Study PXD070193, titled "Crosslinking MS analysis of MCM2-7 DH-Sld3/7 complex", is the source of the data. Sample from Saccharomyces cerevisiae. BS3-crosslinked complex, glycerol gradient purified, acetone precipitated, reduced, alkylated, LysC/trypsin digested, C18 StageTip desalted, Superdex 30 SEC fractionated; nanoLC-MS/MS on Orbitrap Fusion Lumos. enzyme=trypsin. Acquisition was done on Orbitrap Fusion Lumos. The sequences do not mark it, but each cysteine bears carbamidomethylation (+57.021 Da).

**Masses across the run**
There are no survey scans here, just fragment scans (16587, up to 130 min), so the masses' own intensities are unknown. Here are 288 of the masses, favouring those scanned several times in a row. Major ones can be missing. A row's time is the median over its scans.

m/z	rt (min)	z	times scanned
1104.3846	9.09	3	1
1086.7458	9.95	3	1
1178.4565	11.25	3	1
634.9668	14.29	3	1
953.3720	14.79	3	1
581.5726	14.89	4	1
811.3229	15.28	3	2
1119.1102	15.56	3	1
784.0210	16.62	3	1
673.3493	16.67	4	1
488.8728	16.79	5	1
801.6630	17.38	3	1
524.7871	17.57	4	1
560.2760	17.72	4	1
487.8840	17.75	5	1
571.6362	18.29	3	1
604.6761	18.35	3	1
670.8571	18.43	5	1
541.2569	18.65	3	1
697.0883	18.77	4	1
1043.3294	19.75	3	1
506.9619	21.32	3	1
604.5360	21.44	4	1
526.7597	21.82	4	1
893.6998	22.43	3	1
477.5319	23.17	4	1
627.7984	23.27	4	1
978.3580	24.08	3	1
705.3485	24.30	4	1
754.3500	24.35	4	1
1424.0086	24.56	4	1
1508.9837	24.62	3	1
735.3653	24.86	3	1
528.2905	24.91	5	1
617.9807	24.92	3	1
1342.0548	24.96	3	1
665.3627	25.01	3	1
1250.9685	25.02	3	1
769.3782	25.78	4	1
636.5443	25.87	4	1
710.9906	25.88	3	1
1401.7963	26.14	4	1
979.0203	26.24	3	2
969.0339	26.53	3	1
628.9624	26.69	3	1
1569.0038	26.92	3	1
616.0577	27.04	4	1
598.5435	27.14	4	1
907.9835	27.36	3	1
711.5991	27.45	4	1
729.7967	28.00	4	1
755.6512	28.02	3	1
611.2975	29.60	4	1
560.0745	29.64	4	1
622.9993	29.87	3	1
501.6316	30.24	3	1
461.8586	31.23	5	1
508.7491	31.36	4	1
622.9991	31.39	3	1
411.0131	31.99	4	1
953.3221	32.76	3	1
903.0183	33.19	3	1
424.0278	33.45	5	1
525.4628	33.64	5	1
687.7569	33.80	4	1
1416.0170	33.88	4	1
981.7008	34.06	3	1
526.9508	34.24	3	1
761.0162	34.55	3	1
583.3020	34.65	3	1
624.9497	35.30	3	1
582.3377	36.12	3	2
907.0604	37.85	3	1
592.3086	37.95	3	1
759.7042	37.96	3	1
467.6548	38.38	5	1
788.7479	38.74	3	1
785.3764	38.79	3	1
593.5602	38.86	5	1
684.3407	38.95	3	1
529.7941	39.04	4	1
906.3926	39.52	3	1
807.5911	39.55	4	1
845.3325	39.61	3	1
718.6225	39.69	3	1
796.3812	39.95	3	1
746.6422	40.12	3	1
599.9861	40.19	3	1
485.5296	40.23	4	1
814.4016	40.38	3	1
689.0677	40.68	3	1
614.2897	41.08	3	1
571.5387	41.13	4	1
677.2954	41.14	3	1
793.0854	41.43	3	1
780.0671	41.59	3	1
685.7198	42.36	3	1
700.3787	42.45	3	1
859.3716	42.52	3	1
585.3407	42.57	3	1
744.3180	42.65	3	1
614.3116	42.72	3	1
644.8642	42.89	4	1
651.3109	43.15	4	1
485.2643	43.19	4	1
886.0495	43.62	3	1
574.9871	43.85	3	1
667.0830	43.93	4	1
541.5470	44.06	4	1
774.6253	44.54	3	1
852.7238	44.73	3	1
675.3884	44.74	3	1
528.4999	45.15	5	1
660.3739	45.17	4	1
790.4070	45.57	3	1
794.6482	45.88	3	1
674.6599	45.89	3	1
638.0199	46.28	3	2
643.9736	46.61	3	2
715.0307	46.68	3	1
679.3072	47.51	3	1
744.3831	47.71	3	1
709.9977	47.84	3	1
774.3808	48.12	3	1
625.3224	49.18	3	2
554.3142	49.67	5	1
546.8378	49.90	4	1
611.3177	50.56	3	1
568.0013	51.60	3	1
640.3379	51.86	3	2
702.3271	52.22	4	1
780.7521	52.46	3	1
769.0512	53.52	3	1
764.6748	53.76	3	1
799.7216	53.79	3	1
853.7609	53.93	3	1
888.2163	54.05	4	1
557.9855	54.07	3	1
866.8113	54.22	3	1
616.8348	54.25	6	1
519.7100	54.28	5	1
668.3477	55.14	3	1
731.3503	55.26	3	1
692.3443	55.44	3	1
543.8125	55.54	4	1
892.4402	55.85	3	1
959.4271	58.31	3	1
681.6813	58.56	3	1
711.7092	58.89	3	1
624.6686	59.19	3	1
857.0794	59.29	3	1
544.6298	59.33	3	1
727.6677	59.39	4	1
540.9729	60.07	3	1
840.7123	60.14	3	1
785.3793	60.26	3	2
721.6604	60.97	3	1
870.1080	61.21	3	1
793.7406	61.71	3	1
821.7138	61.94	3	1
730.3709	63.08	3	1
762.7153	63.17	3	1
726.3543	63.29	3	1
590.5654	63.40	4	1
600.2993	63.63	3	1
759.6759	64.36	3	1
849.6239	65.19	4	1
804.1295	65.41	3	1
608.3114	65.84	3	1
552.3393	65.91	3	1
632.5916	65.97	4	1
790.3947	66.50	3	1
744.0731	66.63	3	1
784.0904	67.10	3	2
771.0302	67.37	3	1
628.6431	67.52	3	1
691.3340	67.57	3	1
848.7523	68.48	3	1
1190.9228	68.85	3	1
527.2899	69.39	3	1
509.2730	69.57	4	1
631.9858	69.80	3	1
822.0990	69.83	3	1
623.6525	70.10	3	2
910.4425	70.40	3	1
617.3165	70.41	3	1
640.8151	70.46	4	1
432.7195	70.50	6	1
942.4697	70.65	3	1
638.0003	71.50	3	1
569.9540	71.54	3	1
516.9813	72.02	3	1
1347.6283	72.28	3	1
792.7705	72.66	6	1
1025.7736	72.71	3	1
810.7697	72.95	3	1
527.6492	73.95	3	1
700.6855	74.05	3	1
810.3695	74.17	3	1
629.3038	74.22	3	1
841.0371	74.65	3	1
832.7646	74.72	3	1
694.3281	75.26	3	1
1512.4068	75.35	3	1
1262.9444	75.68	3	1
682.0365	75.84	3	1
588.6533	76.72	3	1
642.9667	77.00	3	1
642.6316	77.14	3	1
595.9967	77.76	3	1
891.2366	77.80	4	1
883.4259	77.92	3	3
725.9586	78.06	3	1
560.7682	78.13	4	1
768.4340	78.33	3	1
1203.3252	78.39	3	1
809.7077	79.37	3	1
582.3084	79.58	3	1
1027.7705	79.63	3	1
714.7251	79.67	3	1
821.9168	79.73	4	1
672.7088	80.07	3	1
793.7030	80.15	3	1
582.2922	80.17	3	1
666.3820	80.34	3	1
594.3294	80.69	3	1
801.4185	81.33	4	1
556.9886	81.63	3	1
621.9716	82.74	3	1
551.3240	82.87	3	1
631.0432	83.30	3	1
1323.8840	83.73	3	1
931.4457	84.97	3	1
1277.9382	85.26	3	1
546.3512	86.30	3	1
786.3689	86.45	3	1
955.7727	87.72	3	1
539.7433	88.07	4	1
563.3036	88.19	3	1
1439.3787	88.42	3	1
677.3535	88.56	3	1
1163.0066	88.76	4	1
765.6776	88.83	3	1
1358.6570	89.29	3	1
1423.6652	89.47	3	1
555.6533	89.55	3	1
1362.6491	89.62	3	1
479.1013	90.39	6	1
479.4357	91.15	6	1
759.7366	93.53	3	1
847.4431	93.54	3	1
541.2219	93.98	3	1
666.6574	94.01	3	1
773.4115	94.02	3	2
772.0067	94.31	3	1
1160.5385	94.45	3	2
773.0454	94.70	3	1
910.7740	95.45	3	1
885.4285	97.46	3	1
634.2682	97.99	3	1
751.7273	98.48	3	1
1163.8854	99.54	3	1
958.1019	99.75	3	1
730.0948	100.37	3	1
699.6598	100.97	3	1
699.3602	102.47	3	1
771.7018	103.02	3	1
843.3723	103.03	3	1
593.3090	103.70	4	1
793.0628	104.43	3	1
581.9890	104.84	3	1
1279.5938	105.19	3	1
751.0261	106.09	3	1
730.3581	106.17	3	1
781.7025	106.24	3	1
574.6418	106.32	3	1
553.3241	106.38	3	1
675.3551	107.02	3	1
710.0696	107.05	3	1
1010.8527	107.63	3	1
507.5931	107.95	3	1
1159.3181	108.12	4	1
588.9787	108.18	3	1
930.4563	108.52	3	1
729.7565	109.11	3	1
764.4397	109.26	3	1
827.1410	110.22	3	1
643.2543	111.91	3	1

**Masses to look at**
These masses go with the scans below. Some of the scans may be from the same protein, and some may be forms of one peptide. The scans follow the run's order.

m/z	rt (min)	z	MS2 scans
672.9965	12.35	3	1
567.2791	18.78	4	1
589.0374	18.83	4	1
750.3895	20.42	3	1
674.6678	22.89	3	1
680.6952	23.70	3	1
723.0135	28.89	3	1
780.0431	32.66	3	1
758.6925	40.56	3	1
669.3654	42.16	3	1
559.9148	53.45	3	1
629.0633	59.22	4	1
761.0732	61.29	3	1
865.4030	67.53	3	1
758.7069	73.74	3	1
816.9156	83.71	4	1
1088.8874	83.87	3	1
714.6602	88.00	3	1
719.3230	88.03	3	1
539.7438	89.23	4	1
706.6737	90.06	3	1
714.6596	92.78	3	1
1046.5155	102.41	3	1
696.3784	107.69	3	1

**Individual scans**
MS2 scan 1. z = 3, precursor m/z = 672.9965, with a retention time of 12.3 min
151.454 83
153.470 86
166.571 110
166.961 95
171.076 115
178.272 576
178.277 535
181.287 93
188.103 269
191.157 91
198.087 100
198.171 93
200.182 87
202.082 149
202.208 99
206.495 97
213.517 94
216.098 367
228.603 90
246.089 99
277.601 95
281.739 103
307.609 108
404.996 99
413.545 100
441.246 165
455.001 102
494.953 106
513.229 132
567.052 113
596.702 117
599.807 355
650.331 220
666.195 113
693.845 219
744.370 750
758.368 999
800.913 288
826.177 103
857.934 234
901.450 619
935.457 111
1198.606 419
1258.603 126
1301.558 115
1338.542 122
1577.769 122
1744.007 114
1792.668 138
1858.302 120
Fragment matches:
ion	m/z
y7	758.368
y11	1198.606
y11^2+	599.807
y12^2+	650.331
y13^2+	693.845
y14^2+	744.370
y15^2+	800.913
y16^2+	857.934
y17^2+	901.450
b2	216.098
b2-H2O	198.087
b5-NH3	513.229
a2	188.103
int. SN	202.082
int. PTNK	441.246
Call: NTSNITSTPTNKPPENSSK
Probability correct: 90%
Lower-ranked matches: none

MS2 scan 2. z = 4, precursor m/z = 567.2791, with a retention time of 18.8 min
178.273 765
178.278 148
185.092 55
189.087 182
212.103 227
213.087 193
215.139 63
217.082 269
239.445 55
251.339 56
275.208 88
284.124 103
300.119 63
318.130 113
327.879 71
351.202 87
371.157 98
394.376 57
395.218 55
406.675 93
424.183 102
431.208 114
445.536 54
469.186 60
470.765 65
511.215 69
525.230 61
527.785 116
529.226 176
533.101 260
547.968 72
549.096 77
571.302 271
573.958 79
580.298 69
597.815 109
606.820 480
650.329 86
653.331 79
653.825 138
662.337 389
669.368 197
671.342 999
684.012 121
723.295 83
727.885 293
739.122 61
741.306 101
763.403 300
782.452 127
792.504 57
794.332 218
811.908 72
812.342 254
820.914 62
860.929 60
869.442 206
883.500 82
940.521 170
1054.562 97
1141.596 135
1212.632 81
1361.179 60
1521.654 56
Fragment matches:
ion	m/z
y2	275.208
y5	669.368
y6	782.452
y7	883.500
y8	940.521
y8^2+	470.765
y9	1054.562
y9^2+	527.785
y10	1141.596
y10^2+	571.302
y11	1212.632
y11^2+	606.820
y12^2+	671.342
y13^2+	727.885
y14^2+	763.403
y15^2+	820.914
y16^2+	869.442
y18^3+	650.329
y19^3+	684.012
b2	217.082
b3	318.130
b5	529.226
b7	741.306
b8	812.342
y11-H2O^2+	597.815
y12-H2O^2+	662.337
y15-H2O^2+	811.908
y16-NH3^2+	860.929
b3-H2O	300.119
b5-H2O	511.215
b7-H2O	723.295
b8-H2O	794.332
a2	189.087
int. PD-CO	185.092
int. PN	212.103
int. PD	213.087
int. TI	215.139
int. PDA	284.124
int. PNPD	424.183
Call: SETPNPDAIEASNGTIQEHKK
Probability correct: 99%
Lower-ranked matches: none

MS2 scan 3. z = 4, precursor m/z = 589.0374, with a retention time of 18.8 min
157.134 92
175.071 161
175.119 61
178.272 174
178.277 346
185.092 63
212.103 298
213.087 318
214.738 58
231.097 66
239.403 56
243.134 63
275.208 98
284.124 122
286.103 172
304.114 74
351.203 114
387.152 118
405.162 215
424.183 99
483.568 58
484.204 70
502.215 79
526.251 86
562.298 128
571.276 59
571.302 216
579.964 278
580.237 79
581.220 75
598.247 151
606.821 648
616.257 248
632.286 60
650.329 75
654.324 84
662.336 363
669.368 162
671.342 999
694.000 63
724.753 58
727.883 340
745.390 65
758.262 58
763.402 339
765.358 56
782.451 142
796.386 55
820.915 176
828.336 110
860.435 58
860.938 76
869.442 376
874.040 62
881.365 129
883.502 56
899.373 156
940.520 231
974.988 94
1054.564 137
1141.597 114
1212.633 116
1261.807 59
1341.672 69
Relative to scan 2, this peptide measures about 87.03 Da heavier. Recurring here: that scan's y11, y11^2+, y12^2+, y13^2+, y14^2+, y15^2+, y16^2+ and y18^3+. Moved by the same mass: scan 2's b2 to 304.114 (b3 here), b3 to 405.162 (b4 here), b5 to 616.257 (b6 here), b7 to 828.336 (b8 here), b8 to 899.373 (b9 here).
Fragment matches:
ion	m/z
y2	275.208
y5	669.368
y6	782.451
y7	883.502
y8	940.520
y9	1054.564
y10	1141.597
y10^2+	571.302
y11	1212.633
y11^2+	606.821
y12	1341.672
y12^2+	671.342
y13^2+	727.883
y14^2+	763.402
y15^2+	820.915
y16^2+	869.442
y16^3+	579.964
y18^2+	974.988
y18^3+	650.329
b2	175.071
b3	304.114
b4	405.162
b5	502.215
b6	616.257
b8	828.336
b9	899.373
y10-H2O^2+	562.298
y12-H2O^2+	662.336
y16-H2O^2+	860.435
b3-H2O	286.103
b4-H2O	387.152
b5-H2O	484.204
b6-H2O	598.247
b9-H2O	881.365
int. PD-CO	185.092
int. PN	212.103
int. PD	213.087
int. ET	231.097
int. IE	243.134
int. PDA	284.124
int. PNPD	424.183
int. PDAIE	526.251
y16-H2O^2+ M+1	860.938
Call: SSETPNPDAIEASNGTIQEHKK
Probability correct: 99%
Lower-ranked matches: none

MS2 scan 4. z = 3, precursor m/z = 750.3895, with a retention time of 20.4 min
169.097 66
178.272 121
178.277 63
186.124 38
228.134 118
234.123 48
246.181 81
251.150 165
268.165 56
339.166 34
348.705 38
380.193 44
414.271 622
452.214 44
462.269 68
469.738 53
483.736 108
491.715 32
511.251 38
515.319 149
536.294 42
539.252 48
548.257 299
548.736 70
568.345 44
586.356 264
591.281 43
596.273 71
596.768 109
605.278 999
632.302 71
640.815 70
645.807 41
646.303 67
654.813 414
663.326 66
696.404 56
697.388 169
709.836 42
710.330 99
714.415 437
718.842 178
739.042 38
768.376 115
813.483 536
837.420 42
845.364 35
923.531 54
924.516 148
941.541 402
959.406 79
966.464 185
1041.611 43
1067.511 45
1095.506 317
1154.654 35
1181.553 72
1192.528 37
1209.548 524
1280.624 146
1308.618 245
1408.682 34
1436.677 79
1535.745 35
Fragment matches:
ion	m/z
y2	246.181
y4	414.271
y5	515.319
y6	586.356
y7	714.415
y8	813.483
y9	941.541
y11	1154.654
b2	251.150
b3	380.193
b4	536.294
b7	837.420
b8	966.464
b8^2+	483.736
b9	1095.506
b9^2+	548.257
b10	1209.548
b10^2+	605.278
b11	1308.618
b11^2+	654.813
b12	1436.677
b12^2+	718.842
b13	1535.745
b13^2+	768.376
y6-H2O	568.345
y7-H2O	696.404
y7-NH3	697.388
y7-H2O^2+	348.705
y9-H2O	923.531
y9-NH3	924.516
y9-H2O^2+	462.269
b9-H2O^2+	539.252
b10-NH3	1192.528
b10-H2O^2+	596.273
b10-NH3^2+	596.768
b11-H2O^2+	645.807
b11-NH3^2+	646.303
b12-H2O^2+	709.836
b12-NH3^2+	710.330
a9	1067.511
a10	1181.553
a11	1280.624
a12	1408.682
int. PA	169.097
int. VQ	228.134
int. PAV	268.165
Call: LHERVDSEENVQVQATPAVK
Probability correct: 99%
Lower-ranked matches: none

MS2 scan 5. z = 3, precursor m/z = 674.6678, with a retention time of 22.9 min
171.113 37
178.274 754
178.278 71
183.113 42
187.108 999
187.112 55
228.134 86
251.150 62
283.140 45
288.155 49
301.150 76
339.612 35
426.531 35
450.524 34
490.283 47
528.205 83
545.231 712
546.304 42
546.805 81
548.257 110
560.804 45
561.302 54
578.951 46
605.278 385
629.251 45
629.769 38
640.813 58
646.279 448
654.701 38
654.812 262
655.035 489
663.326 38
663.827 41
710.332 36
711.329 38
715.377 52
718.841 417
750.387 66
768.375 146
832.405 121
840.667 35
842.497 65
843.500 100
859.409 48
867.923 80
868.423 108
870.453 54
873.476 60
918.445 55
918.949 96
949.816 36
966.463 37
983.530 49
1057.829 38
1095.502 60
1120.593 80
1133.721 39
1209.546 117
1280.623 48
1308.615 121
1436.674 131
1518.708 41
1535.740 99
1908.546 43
Against scan 4, this peptide measures about 227.17 Da lighter. Shared peaks include scan 4's b10, b10^2+, b11, b11^2+, b12, b12^2+, b13 and b13^2+. Shifted by that mass: scan 4's y4 to 187.108 (y2 here), y5 to 288.155 (y3 here).
Fragment matches:
ion	m/z
y2	187.108
y3	288.155
b2	251.150
b6	750.387
b8	966.463
b9	1095.502
b9^2+	548.257
b10	1209.546
b10^2+	605.278
b11	1308.615
b11^2+	654.812
b12	1436.674
b12^2+	718.841
b13	1535.740
b13^2+	768.375
b14^2+	832.405
b15^2+	867.923
b16^2+	918.445
b12-NH3^2+	710.332
b13-NH3	1518.708
b15-NH3^2+	859.409
a11	1280.623
int. VQ	228.134
int. QAT-H2O	283.140
int. QAT	301.150
b15^2+ M+1	868.423
b16^2+ M+1	918.949
Call: LHERVDSEENVQVQATPA
Probability correct: 99%
Lower-ranked matches: none

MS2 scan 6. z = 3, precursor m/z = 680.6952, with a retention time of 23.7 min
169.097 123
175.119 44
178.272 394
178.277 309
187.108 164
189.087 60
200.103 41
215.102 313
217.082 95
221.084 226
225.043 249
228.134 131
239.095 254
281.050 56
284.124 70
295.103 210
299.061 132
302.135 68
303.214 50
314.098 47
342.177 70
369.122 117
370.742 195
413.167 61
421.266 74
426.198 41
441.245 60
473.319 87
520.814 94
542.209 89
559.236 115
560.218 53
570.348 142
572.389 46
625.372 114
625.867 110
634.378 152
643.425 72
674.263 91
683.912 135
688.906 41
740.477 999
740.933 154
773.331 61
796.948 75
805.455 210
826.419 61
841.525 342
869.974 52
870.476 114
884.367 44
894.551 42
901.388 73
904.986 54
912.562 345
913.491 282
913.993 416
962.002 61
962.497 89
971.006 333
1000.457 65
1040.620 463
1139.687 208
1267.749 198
Fragment matches:
ion	m/z
y1	175.119
y2	303.214
y3	473.319
y4	572.389
y5	643.425
y6	740.477
y6^2+	370.742
y7	841.525
y7^2+	421.266
y8	912.562
y9	1040.620
y9^2+	520.814
y10	1139.687
y10^2+	570.348
y11	1267.749
y11^2+	634.378
y12^2+	683.912
y13^2+	740.933
y14^2+	805.455
y15^2+	869.974
y16^2+	913.491
y17^2+	971.006
b2	215.102
b3	302.135
b5	560.218
b6	674.263
b7	773.331
b8	901.388
b9	1000.457
y8-H2O	894.551
y11-H2O^2+	625.372
y11-NH3^2+	625.867
y14-NH3^2+	796.948
y16-NH3^2+	904.986
y17-H2O^2+	962.002
y17-NH3^2+	962.497
b3-H2O	284.124
b4-H2O	413.167
b5-H2O	542.209
b8-NH3	884.367
a2	187.108
int. PA	169.097
int. SE-CO	189.087
int. QA	200.103
int. SE	217.082
int. VQ	228.134
int. NVQ	342.177
int. NVQV	441.245
y16^2+ M+1	913.993
Call: VDSEENVQVQATPAVK(+42.01)KR
Probability correct: 85%
Lower-ranked matches: VDSEENVQVQATPAVKK(+42.01)R 5%

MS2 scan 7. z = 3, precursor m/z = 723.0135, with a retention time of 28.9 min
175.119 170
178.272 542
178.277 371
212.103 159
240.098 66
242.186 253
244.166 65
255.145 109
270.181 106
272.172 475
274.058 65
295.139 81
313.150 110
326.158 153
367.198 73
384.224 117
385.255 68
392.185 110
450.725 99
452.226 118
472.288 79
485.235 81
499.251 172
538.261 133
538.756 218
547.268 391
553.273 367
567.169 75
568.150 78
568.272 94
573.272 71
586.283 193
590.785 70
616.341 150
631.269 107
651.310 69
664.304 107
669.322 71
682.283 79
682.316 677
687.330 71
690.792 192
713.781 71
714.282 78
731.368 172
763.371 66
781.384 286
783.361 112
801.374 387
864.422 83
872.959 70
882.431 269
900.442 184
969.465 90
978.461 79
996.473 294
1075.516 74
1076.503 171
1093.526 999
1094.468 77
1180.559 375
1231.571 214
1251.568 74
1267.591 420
Fragment matches:
ion	m/z
y1	175.119
y3	452.226
y4	553.273
y5	682.316
y6	781.384
y7	882.431
y8	996.473
y9	1093.526
y9^2+	547.268
y10	1180.559
y10^2+	590.785
y11	1267.591
b2	270.181
b3	384.224
b4	499.251
b5	586.283
b6	687.330
b7	801.374
b8	900.442
b8^2+	450.725
y5-H2O	664.304
y6-H2O	763.371
y7-H2O	864.422
y8-H2O	978.461
y9-H2O	1075.516
y9-NH3	1076.503
y9-H2O^2+	538.261
y9-NH3^2+	538.756
b3-NH3	367.198
b5-H2O	568.272
b6-H2O	669.322
b7-H2O	783.361
b7-H2O^2+	392.185
b9-H2O	969.465
b9-H2O^2+	485.235
a2	242.186
int. PN	212.103
int. PNT-H2O	295.139
int. PNT	313.150
Call: (+42.01)-KVNDSTNVSSPNTVETYNR
Probability correct: 75%
Lower-ranked matches: K(+42.01)VNDSTNVSSPNTVETYNR 15%

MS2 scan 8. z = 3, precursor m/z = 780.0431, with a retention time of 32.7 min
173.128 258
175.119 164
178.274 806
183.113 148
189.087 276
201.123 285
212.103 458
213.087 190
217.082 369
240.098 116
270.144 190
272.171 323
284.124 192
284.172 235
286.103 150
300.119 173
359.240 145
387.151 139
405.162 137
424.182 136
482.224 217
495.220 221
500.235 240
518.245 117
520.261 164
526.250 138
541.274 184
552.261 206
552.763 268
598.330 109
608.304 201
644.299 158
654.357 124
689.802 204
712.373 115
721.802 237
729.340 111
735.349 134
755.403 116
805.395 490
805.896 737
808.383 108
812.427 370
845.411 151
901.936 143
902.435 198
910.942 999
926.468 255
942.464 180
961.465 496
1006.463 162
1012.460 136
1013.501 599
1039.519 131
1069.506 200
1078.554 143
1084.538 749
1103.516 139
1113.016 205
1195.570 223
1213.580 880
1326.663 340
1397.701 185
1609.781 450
Fragment matches:
ion	m/z
y2	284.172
y4	541.274
y5	654.357
y6	755.403
y7	812.427
y8	926.468
y9	1013.501
y10	1084.538
y11	1213.580
y12	1326.663
y13	1397.701
y15	1609.781
y15^2+	805.395
y17^2+	910.942
y18^2+	961.465
y20^2+	1069.506
y21^2+	1113.016
b2	201.123
b5	518.245
b7	729.340
b10	1012.460
y11-H2O	1195.570
y17-H2O^2+	901.936
y17-NH3^2+	902.435
b2-H2O	183.113
b3-H2O	270.144
b5-H2O	500.235
b8-H2O	808.383
a2	173.128
int. SE-CO	189.087
int. PN	212.103
int. PD	213.087
int. SE	217.082
int. PDA	284.124
int. SSET	405.162
int. PNPD	424.182
int. PNPDA	495.220
int. PDAIE	526.250
int. PNPDAI	608.304
y15^2+ M+1	805.896
Call: LSSETPNPDAIEASNGTIQEHK
Probability correct: 99%
Lower-ranked matches: none

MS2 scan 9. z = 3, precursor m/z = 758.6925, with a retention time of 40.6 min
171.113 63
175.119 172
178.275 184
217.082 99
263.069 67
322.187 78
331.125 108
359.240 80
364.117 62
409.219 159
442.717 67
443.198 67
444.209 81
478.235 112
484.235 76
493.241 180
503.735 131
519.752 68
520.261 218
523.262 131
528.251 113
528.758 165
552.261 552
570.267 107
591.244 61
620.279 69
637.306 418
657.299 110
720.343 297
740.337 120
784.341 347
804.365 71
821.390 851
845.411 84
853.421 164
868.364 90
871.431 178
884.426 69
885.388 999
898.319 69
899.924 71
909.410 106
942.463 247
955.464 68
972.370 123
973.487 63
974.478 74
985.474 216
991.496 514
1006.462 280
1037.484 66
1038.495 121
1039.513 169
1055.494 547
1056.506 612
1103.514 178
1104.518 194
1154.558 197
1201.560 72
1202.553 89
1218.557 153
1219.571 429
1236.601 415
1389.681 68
Fragment matches:
ion	m/z
y1	175.119
y2	322.187
y3	409.219
y4	523.262
y5	637.306
y6	784.341
y7	885.388
y7^2+	443.198
y8	1055.494
y8^2+	528.251
y9	1218.557
b5	570.267
b6	657.299
b8	871.431
b9	985.474
b9^2+	493.241
b10	1056.506
b10^2+	528.758
b11	1219.571
b12	1389.681
y5-NH3	620.279
y6-CH4SO	720.343
y7-CH4SO	821.390
y7-NH3	868.364
y8-CH4SO	991.496
y8-H2O	1037.484
y9-CH4SO	1154.558
b5-H2O	552.261
b7-H2O	740.337
b8-H2O	853.421
b9-H2O^2+	484.235
b10-H2O^2+	519.752
b11-H2O	1201.560
b11-NH3	1202.553
a2	171.113
Call: TPFSHSTINAYK(+42.01)TM(+15.99)NNSFR
Probability correct: 90%
Lower-ranked matches: none

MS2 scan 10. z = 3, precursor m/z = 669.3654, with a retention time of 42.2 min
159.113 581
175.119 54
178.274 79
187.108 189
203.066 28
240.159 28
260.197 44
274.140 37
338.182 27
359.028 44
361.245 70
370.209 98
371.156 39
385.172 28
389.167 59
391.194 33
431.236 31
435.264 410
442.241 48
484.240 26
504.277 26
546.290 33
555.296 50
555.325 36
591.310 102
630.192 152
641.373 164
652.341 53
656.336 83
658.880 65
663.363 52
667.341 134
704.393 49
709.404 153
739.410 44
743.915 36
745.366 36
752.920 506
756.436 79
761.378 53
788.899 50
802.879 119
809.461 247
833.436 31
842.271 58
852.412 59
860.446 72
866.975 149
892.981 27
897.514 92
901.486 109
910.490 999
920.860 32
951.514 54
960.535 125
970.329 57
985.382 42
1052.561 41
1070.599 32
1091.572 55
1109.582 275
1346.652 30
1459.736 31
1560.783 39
Fragment matches:
ion	m/z
y2	260.197
y3	361.245
y9	960.535
y12^2+	658.880
y13^2+	709.404
y14^2+	752.920
y15^2+	809.461
y16^2+	866.975
y17^2+	910.490
b2	187.108
b3	274.140
b4	389.167
y14-H2O^2+	743.915
y17-H2O^2+	901.486
y18-NH3^2+	951.514
b4-H2O	371.156
b5-H2O	484.240
a2	159.113
prec-H2O^3+	663.363
int. SD	203.066
Call: SVSDLSTTRVPNSSTITLK
Probability correct: 99%
Lower-ranked matches: none

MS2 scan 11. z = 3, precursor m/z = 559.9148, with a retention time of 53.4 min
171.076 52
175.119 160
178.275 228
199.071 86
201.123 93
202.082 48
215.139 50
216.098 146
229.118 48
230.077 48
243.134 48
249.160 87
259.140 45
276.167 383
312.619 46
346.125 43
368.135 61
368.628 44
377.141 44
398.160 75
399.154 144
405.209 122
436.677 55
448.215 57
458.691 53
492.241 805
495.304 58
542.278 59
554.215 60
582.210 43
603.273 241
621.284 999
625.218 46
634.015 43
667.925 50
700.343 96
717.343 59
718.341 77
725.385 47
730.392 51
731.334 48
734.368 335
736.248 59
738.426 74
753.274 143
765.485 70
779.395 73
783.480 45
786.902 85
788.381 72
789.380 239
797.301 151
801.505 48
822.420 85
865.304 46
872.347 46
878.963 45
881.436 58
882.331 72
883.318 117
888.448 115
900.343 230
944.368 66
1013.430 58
Fragment matches:
ion	m/z
y1	175.119
y2	276.167
y3	405.209
y4	492.241
y5	621.284
y6	734.368
y7	881.436
b2	216.098
b7	797.301
b8	944.368
y2-NH3	259.140
y5-H2O	603.273
y6-NH3	717.343
b2-NH3	199.071
int. NS	202.082
int. LE-CO	215.139
int. LE	243.134
int. ESE	346.125
Call: TNSNLNEFLESETR, carrying an aluminium ion in place of three protons (+23.958 Da) at an undetermined site
Probability correct: 90%
Lower-ranked matches: none

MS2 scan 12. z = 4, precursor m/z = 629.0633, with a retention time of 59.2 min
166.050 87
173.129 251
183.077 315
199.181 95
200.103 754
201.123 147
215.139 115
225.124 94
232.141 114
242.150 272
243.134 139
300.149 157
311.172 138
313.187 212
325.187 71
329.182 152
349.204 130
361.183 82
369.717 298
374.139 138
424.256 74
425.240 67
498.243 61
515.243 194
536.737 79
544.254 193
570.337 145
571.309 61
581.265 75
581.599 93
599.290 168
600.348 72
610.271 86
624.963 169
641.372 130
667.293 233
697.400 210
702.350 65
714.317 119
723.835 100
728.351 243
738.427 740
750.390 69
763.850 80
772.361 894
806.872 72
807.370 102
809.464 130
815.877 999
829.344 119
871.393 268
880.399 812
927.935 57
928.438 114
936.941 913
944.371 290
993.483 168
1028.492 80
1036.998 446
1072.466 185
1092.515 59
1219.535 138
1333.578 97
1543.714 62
Fragment matches:
ion	m/z
y2	232.141
y3	361.183
y4	498.243
y5	599.290
y5^2+	300.149
y6	714.317
y7	829.344
y8	944.371
y9	1072.466
y9^2+	536.737
y10	1219.535
y10^2+	610.271
y11	1333.578
y11^2+	667.293
y12^2+	723.835
y13	1543.714
y13^2+	772.361
y13^3+	515.243
y14^2+	815.877
y14^3+	544.254
y15^2+	880.399
y16^2+	936.941
y16^3+	624.963
y17^2+	993.483
y18^2+	1036.998
b2	200.103
b3	313.187
y13-NH3^2+	763.850
y14-H2O^2+	806.872
y14-NH3^2+	807.370
y15-H2O^2+	871.393
y16-H2O^2+	927.935
y18-NH3^2+	1028.492
y19-NH3^2+	1092.515
b2-NH3	183.077
int. SI-CO	173.129
int. SI	201.123
int. IE-CO	215.139
int. IE-H2O	225.124
int. QL	242.150
int. IE	243.134
int. LQS-H2O	311.172
int. PLN	325.187
int. LQS	329.182
int. PLNFK	600.348
y16-H2O^2+ M+1	928.438
Call: AQLQSIIESPLNFKDDDTHEGR
Probability correct: 99%
Lower-ranked matches: none

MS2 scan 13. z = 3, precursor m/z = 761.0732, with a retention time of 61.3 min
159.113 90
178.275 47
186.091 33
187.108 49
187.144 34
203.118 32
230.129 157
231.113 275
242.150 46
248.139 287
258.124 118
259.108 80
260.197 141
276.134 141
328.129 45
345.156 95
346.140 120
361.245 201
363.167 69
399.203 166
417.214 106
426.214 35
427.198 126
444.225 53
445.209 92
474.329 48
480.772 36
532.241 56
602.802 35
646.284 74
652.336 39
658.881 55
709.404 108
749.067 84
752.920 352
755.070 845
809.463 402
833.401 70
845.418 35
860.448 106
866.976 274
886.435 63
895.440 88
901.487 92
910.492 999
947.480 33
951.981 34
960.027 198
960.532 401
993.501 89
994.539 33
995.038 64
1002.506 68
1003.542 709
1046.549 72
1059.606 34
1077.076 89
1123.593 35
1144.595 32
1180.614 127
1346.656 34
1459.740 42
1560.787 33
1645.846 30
Against scan 10, the neutral mass is about 275.12 Da heavier. Recurring here: scan 10's y3, y9, y12^2+, y13^2+, y14^2+, y15^2+, y16^2+ and y17^2+.
Fragment matches:
ion	m/z
y2	260.197
y3	361.245
y4	474.329
y9	960.532
y9^2+	480.772
y10	1059.606
y12^2+	658.881
y13^2+	709.404
y14^2+	752.920
y15^2+	809.463
y16^2+	866.976
y17^2+	910.492
y18^2+	960.027
y19^2+	1003.542
y20^2+	1077.076
b2	276.134
b3	363.167
y17-H2O^2+	901.487
y19-H2O^2+	994.539
y19-NH3^2+	995.038
b2-H2O	258.124
b2-NH3	259.108
b3-H2O	345.156
b3-NH3	346.140
b4-H2O	444.225
b4-NH3	445.209
b5-NH3	532.241
b6-H2O	646.284
b11-H2O^2+	602.802
b12-H2O^2+	652.336
b17-H2O^2+	895.440
b18-H2O^2+	951.981
b19-H2O^2+	1002.506
a2	248.139
prec-H2O^3+	755.070
int. SV-CO	159.113
int. SV	187.108
Call: QFSVSDLSTTRVPNSSTITLK
Probability correct: 99%
Lower-ranked matches: none

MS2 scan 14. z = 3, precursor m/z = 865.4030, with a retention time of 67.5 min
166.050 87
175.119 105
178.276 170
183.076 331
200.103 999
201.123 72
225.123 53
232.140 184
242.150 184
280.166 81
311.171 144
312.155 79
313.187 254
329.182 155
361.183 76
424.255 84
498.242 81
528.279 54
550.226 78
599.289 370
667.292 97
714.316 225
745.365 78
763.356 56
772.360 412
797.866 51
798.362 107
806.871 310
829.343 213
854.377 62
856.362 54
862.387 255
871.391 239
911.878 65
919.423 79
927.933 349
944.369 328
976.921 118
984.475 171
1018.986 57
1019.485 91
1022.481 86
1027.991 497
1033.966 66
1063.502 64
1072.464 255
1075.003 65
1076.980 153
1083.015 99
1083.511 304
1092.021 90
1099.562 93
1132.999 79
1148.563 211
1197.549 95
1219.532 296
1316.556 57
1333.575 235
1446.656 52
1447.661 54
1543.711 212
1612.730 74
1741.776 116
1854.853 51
Fragment matches:
ion	m/z
y1	175.119
y2	232.140
y3	361.183
y4	498.242
y5	599.289
y6	714.316
y7	829.343
y8	944.369
y9	1072.464
y10	1219.532
y11	1333.575
y11^2+	667.292
y12	1446.656
y13	1543.711
y13^2+	772.360
y16^2+	976.921
y18^2+	1076.980
y20^2+	1197.549
b2	200.103
b3	313.187
b5	528.279
y11-NH3	1316.556
y13-H2O^2+	763.356
y14-H3PO4	1612.730
y14-H3PO4^2+	806.871
y15-H3PO4	1741.776
y15-H3PO4^2+	871.391
y16-H3PO4	1854.853
y16-H3PO4^2+	927.933
y17-H3PO4^2+	984.475
y18-H3PO4^2+	1027.991
y19-H3PO4^2+	1092.021
y20-H3PO4^2+	1148.563
b2-NH3	183.076
int. SI	201.123
int. QL	242.150
int. LQS-H2O	311.171
int. LQS	329.182
y12 M+1	1447.661
Call: AQLQSIIES(+79.97)PLNFKDDDTHEGR at M+1
Probability correct: 99%
Lower-ranked matches: none

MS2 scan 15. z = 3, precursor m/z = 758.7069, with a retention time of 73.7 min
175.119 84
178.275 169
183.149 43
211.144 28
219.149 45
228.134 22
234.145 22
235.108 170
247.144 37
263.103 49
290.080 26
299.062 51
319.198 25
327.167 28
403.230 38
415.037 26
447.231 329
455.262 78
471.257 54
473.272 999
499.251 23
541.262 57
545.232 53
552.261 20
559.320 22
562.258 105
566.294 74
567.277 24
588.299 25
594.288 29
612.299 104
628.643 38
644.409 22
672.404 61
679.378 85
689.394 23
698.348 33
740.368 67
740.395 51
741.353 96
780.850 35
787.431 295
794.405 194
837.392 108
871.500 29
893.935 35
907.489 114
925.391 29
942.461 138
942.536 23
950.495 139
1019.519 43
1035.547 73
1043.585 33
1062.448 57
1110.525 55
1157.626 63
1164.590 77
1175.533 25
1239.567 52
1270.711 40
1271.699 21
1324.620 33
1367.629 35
Fragment matches:
ion	m/z
y1	175.119
y3	403.230
y4	566.294
y5	679.378
y6	794.405
y7	907.489
y8	1035.547
y9	1164.590
y10	1324.620
b5	559.320
b6	672.404
b7	787.431
b8	950.495
b9	1110.525
b10	1239.567
b11	1367.629
b4-NH3	455.262
b4-NH3^2+	228.134
a6	644.409
Call: RITTSLDYCEQLDLYLDR
Probability correct: 99%
Lower-ranked matches: none

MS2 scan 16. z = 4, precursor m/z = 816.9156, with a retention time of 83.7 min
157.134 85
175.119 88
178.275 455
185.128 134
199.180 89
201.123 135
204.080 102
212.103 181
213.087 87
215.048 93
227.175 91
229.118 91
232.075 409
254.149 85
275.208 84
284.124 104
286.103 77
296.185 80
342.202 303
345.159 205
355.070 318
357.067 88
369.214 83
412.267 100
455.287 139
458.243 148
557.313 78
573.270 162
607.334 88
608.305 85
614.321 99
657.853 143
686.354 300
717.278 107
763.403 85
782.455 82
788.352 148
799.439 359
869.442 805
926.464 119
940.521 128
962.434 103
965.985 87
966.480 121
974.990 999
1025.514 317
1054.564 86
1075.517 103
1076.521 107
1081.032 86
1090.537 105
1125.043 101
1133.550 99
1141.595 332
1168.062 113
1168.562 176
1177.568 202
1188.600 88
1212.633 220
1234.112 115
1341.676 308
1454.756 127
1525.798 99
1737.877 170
Compared with scan 3, this peptide measures about 911.51 Da heavier. The peaks in common include scan 3's y8, y9, y10, y11, y12, y14^2+, y16^2+ and y18^2+.
Fragment matches:
ion	m/z
y2	275.208
y3	412.267
y6	782.455
y8	940.521
y9	1054.564
y10	1141.595
y11	1212.633
y12	1341.676
y13	1454.756
y14	1525.798
y14^2+	763.403
y16	1737.877
y16^2+	869.442
y17^2+	926.464
y18^2+	974.990
y19^2+	1025.514
y21^2+	1133.550
b2	232.075
b3	345.159
b4	458.243
b5	573.270
b6	686.354
b7	799.439
y18-H2O^2+	965.985
y18-NH3^2+	966.480
y20-H2O^2+	1081.032
y21-NH3^2+	1125.043
y22-H2O^2+	1168.062
y22-NH3^2+	1168.562
a2	204.080
int. AI-CO	157.134
int. AI	185.128
int. IL-CO	199.180
int. LS	201.123
int. PN	212.103
int. PD	213.087
int. IL	227.175
int. LD	229.118
int. PDA	284.124
int. ILD	342.202
int. ILDI	455.287
int. PNPDAI	608.305
Call: ACILDILLSSETPNPDAIEASNGTIQEHKK
Probability correct: 99%
Lower-ranked matches: none

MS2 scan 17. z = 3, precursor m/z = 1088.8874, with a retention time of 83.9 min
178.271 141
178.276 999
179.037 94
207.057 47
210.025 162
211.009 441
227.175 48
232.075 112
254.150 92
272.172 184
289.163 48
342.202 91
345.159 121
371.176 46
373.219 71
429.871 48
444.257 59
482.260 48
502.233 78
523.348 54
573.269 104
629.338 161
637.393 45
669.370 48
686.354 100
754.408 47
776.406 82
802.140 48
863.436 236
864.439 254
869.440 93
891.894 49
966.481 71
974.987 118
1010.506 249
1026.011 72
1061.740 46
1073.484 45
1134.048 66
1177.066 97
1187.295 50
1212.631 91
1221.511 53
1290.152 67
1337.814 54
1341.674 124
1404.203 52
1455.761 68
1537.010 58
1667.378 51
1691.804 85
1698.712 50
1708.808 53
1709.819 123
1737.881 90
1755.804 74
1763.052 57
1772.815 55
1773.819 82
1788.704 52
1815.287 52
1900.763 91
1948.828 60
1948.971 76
Same neutral mass as scan 16, at another charge and at about the same time. Recurring here: that scan's b3, b5, b6, y11, y12, y16, y16^2+ and y18^2+.
Fragment matches:
ion	m/z
y5	669.370
y11	1212.631
y12	1341.674
y16	1737.881
y16^2+	869.440
y18	1948.971
y18^2+	974.987
y22^2+	1177.066
y24^2+	1290.152
y26^2+	1404.203
b2	232.075
b3	345.159
b5	573.269
b6	686.354
y18-NH3^2+	966.481
int. ILD	342.202
int. CILD	502.233
Call: ACILDILLSSETPNPDAIEASNGTIQEHKK
Probability correct: 90%
Lower-ranked matches: none

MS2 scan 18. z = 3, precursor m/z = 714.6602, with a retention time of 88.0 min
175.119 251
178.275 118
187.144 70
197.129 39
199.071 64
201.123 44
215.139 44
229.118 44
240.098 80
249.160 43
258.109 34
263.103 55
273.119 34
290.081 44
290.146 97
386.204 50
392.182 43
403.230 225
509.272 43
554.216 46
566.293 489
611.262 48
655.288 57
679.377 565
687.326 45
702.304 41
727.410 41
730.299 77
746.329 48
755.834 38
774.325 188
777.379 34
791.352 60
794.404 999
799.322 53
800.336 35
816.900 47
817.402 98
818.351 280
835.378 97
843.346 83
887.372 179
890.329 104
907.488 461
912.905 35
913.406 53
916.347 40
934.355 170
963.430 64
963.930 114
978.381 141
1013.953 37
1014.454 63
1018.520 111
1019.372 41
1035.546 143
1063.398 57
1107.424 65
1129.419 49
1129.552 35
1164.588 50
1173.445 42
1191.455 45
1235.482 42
Compared with scan 15, this peptide measures about 132.14 Da lighter. The peaks in common include scan 15's y1, y3, y4, y5, y6, y7, y8 and y9. Moved by the same mass: that scan's b7 to 655.288 (b6 here), b8 to 818.351 (b7 here), b9 to 978.381 (b8 here), b10 to 1107.424 (b9 here), b11 to 1235.482 (b10 here).
Fragment matches:
ion	m/z
y1	175.119
y2	290.146
y3	403.230
y4	566.293
y5	679.377
y6	794.404
y7	907.488
y8	1035.546
y9	1164.588
b2	215.139
b6	655.288
b7	818.351
b8	978.381
b9	1107.424
b10	1235.482
y2-NH3	273.119
y3-NH3	386.204
y6-NH3	777.379
y8-NH3	1018.520
y8-H2O^2+	509.272
b2-H2O	197.129
b7-H2O	800.336
a2	187.144
int. SL	201.123
int. LD	229.118
int. EQ-H2O	240.098
int. EQ	258.109
int. CE	290.081
int. DLY	392.182
Call: ITTSLDYCEQLDLYLDR + an aluminium ion in place of three protons (+23.958 Da) (site open)
Probability correct: 90%
Lower-ranked matches: none

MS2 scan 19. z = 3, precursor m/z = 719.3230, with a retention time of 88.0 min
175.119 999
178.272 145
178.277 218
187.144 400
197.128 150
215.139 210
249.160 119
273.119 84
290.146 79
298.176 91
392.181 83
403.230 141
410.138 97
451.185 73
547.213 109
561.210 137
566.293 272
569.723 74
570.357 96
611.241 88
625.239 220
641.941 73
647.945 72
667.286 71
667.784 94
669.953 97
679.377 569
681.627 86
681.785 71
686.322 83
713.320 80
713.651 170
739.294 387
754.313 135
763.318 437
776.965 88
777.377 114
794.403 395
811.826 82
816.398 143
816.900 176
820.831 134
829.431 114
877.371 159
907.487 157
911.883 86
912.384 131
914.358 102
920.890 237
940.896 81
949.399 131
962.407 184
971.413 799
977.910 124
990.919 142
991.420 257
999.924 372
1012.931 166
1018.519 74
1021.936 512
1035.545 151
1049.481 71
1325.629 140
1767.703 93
Relative to scan 18, this peptide measures about 13.99 Da heavier. The peaks in common include that scan's b2, y1, y2, y3, y4, y5, y7 and y8.
Fragment matches:
ion	m/z
y1	175.119
y2	290.146
y3	403.230
y4	566.293
y5	679.377
y7	907.487
y8	1035.545
y10^2+	681.785
y11^2+	763.318
y12^2+	820.831
y13^2+	877.371
y14^2+	920.890
y15^2+	971.413
y15^3+	647.945
y16^2+	1021.936
y16^3+	681.627
b2	215.139
y2-NH3	273.119
y6-NH3	777.377
y8-NH3	1018.519
y11-H2O^2+	754.313
y12-H2O^2+	811.826
y14-H2O^2+	911.883
y14-NH3^2+	912.384
y15-H2O^2+	962.407
y16-H2O^2+	1012.931
b2-H2O	197.128
b3-H2O	298.176
a2	187.144
prec-H2O^3+	713.320
prec-NH3^3+	713.651
int. LDY	392.181
Call: ITTSLDYCEQLDLYLDR with a calcium ion in place of two protons (+37.947 Da) (unlocalised)
Probability correct: 90%
Lower-ranked matches: none

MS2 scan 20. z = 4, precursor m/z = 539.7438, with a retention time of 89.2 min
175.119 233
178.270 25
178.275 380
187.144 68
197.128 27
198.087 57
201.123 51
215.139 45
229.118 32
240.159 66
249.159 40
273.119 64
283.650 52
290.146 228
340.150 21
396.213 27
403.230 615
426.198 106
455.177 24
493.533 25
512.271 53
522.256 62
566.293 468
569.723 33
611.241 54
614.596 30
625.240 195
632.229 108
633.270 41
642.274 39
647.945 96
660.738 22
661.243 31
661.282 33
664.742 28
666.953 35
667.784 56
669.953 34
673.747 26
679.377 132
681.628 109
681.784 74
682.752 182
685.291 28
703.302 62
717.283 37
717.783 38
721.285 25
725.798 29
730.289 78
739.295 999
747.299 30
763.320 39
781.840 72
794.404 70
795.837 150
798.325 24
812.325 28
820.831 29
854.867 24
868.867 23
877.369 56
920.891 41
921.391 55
Same neutral mass as scan 19, at another charge. The peaks in common include scan 19's y3, y4, y5, y10^2+, y11^2+, y12^2+, y13^2+ and y14^2+.
Fragment matches:
ion	m/z
y1	175.119
y2	290.146
y3	403.230
y4	566.293
y4^2+	283.650
y5	679.377
y10^2+	681.784
y11^2+	763.320
y12^2+	820.831
y13^2+	877.369
y14^2+	920.891
b2	215.139
y2-NH3	273.119
y12-NH3^2+	812.325
y13-NH3^2+	868.867
b2-H2O	197.128
a2	187.144
y14^2+ M+1	921.391
Call: ITTSLDYCEQLDLYLDR with a calcium ion in place of two protons (+37.947 Da); the site is not settled
Probability correct: 90%
Lower-ranked matches: none

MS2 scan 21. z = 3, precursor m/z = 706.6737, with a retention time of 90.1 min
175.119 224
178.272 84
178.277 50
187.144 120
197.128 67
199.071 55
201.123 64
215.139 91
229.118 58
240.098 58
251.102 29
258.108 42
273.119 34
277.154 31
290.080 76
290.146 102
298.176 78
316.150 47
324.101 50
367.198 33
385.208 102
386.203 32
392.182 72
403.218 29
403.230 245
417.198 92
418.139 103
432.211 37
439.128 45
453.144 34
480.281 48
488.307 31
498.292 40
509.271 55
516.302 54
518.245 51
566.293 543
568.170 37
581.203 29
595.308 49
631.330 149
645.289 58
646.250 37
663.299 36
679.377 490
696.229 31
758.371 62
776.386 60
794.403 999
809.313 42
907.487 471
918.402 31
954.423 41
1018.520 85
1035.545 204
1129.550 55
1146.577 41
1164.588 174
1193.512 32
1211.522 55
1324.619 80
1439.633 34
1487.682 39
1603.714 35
Against scan 18, the neutral mass is about 23.96 Da lighter. Shared peaks include scan 18's y1, y2, y3, y4, y5, y7, y8 and y9. Moved by the same mass: that scan's b6 to 631.330, b8 to 954.423, b10 to 1211.522.
Fragment matches:
ion	m/z
y1	175.119
y2	290.146
y3	403.230
y4	566.293
y5	679.377
y7	907.487
y8	1035.545
y9	1164.588
y11	1487.682
b2	215.139
b4	403.218
b5	516.302
b6	631.330
b8	954.423
b10	1211.522
b11	1324.619
b12	1439.633
y2-NH3	273.119
y3-NH3	386.203
y8-NH3	1018.520
y8-H2O^2+	509.271
y9-H2O	1146.577
b2-H2O	197.128
b3-H2O	298.176
b4-H2O	385.208
b5-H2O	498.292
b7-H2O	776.386
b10-H2O	1193.512
a2	187.144
a5	488.307
int. SL	201.123
int. LD	229.118
int. EQ-H2O	240.098
int. EQ	258.108
int. LY	277.154
int. CE	290.080
int. SLD	316.150
int. YC	324.101
int. LDY	392.182
int. TSLD	417.198
int. CEQ	418.139
int. DYC	439.128
int. YCE	453.144
int. DYCE	568.170
int. YCEQ	581.203
Call: ITTSLDYCEQLDLYLDR
Probability correct: 99%
Lower-ranked matches: none

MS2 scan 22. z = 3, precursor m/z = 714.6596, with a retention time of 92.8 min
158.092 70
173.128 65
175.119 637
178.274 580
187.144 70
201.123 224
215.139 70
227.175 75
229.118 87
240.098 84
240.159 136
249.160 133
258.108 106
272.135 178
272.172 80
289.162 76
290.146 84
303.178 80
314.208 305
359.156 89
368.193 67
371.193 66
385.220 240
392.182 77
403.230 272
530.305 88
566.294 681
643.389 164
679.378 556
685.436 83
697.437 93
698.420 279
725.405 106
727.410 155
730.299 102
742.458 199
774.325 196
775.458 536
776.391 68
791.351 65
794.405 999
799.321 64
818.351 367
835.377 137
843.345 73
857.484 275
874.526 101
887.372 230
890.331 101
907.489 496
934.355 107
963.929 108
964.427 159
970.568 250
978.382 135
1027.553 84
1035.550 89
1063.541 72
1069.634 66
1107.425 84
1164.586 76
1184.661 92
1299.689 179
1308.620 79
Same precursor as scan 18, but 5 min later. Recurring here: that scan's y2, y3, y4, y5, y6, y7, y8 and y9.
Fragment matches:
ion	m/z
y1	175.119
y2	290.146
y3	403.230
y4	566.294
y5	679.378
y6	794.405
y7	907.489
y8	1035.550
y9	1164.586
y15^2+	964.427
b2	215.139
b7	818.351
b8	978.382
b9	1107.425
y1-NH3	158.092
y2-H2O	272.135
y3-H2O	385.220
y6-H2O	776.391
a2	187.144
int. SL-CO	173.128
int. SL	201.123
int. LD	229.118
int. EQ-H2O	240.098
int. EQ	258.108
int. EQL	371.193
int. DLY	392.182
Call: ITTSLDYCEQLDLYLDR and an aluminium ion in place of three protons (+23.958 Da), position not fixed by the fragments
Probability correct: 90%
Lower-ranked matches: none

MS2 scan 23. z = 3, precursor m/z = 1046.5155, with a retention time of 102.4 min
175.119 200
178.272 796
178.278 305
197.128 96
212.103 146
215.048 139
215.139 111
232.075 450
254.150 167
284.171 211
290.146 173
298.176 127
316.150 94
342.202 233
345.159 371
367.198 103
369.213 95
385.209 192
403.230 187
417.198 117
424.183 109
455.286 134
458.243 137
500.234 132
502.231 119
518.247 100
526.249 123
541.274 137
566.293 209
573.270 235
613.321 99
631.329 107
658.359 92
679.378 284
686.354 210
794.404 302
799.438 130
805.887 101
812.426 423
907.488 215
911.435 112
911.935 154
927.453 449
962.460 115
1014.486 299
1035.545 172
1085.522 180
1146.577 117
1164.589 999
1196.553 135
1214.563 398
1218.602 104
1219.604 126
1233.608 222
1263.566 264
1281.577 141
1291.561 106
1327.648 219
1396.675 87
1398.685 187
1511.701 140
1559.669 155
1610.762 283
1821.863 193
Against scan 16, the neutral mass is about 127.11 Da lighter. The peaks in common include scan 16's b2, b3, b4, b5, b6 and b7. Moved by the same mass: scan 16's y9 to 927.453 (y8 here), y10 to 1014.486 (y9 here), y11 to 1085.522 (y10 here), y12 to 1214.563 (y11 here), y13 to 1327.648 (y12 here).
Fragment matches:
ion	m/z
y2	284.171
y4	541.274
y7	812.426
y8	927.453
y9	1014.486
y10	1085.522
y11	1214.563
y12	1327.648
y13	1398.685
y15	1610.762
y15^2+	805.887
y17	1821.863
y17^2+	911.435
b2	232.075
b3	345.159
b4	458.243
b5	573.270
b6	686.354
b7	799.438
y11-H2O	1196.553
a6	658.359
int. ILD	342.202
int. AIEA	385.209
int. LSSE	417.198
int. PNPD	424.183
int. ILDI	455.286
int. CILD	502.231
int. PDAIE	526.249
y17^2+ M+1	911.935
Call: ACILDILLSSETPNPDAIEASN(+0.98)GTIQEHK
Probability correct: 99%
Lower-ranked matches: none

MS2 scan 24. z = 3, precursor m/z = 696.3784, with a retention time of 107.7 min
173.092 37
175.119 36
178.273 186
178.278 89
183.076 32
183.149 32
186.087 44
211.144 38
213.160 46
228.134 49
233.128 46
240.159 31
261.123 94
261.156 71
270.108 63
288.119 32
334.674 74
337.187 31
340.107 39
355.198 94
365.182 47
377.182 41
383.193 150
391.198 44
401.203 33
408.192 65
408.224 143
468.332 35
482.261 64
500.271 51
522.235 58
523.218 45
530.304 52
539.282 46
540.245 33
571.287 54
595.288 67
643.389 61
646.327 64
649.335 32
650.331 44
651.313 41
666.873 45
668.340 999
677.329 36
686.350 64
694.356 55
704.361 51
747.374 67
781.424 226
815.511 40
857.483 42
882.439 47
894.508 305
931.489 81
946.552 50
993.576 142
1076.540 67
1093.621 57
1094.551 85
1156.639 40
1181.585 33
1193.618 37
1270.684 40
Fragment matches:
ion	m/z
y2	261.156
y3	408.224
y4	571.287
y5	668.340
y5^2+	334.674
y6	781.424
y7	894.508
y8	993.576
y9	1156.639
y10	1270.684
b3	288.119
b4	401.203
b5	500.271
b7	704.361
b9	931.489
b10	1094.551
b11	1193.618
y3-NH3	391.198
y5-NH3	651.313
b2-H2O	183.076
b3-H2O	270.108
b4-H2O	383.193
b5-H2O	482.261
b6-H2O	539.282
b7-H2O	686.350
b10-H2O	1076.540
a2	173.092
int. IP-CO	183.149
int. IP	211.144
int. LV	213.160
int. IN	228.134
int. PY-CO	233.128
int. PY	261.123
int. NYV	377.182
int. PYF	408.192
int. PYFN	522.235
Call: EASLVGFINYVLIPYFNK
Probability correct: 99%
Lower-ranked matches: none

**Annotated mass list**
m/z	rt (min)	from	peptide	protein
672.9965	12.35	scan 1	NTSNITSTPTNKPPENSSK	SLD3
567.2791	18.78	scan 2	SETPNPDAIEASNGTIQEHKK	SLD3
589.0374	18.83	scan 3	SSETPNPDAIEASNGTIQEHKK	SLD3
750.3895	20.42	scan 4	LHERVDSEENVQVQATPAVK	SLD3
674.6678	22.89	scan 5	LHERVDSEENVQVQATPA	SLD3
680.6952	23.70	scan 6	VDSEENVQVQATPAVK(+42.01)KR (site uncertain)	SLD3
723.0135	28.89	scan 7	(+42.01)-KVNDSTNVSSPNTVETYNR (site uncertain)	SLD3
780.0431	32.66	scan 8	LSSETPNPDAIEASNGTIQEHK	SLD3
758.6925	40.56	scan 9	TPFSHSTINAYK(+42.01)TM(+15.99)NNSFR	SLD3
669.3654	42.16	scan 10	SVSDLSTTRVPNSSTITLK	SLD3
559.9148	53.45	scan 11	TNSNLNEFLESETR, carrying an aluminium ion in place of three protons (+23.958 Da) at an undetermined site	SLD3
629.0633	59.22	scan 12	AQLQSIIESPLNFKDDDTHEGR	SLD3
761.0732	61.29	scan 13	QFSVSDLSTTRVPNSSTITLK	SLD3
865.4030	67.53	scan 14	AQLQSIIES(+79.97)PLNFKDDDTHEGR at M+1	SLD3
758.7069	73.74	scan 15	RITTSLDYCEQLDLYLDR	SLD3
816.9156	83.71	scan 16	ACILDILLSSETPNPDAIEASNGTIQEHKK	SLD3
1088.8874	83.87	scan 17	ACILDILLSSETPNPDAIEASNGTIQEHKK	SLD3
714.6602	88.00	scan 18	ITTSLDYCEQLDLYLDR, carrying an aluminium ion in place of three protons (+23.958 Da) at an undetermined site	SLD3
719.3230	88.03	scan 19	ITTSLDYCEQLDLYLDR, carrying a calcium ion in place of two protons (+37.947 Da) at an undetermined site	SLD3
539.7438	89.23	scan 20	ITTSLDYCEQLDLYLDR with a calcium ion in place of two protons (+37.947 Da); the site is not settled	SLD3
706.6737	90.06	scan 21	ITTSLDYCEQLDLYLDR	SLD3
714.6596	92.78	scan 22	ITTSLDYCEQLDLYLDR with an aluminium ion in place of three protons (+23.958 Da); the site is not settled	SLD3
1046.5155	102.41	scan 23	ACILDILLSSETPNPDAIEASN(+0.98)GTIQEHK	SLD3
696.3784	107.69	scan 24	EASLVGFINYVLIPYFNK	SLD3

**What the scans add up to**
- Scans 1, 2, 3, 4, 5, 6, 7, 8, 9, 10, 11, 12, 13, 14, 15, 16, 17, 18, 19, 20, 21, 22, 23 and 24: 18 peptides of DNA replication regulator SLD3 (SLD3, P53135). These scans cover residues 332-379, 387-404, 430-448, 495-508, 532-571, 585-606, 614-635 and 637-655 of its 668 residues.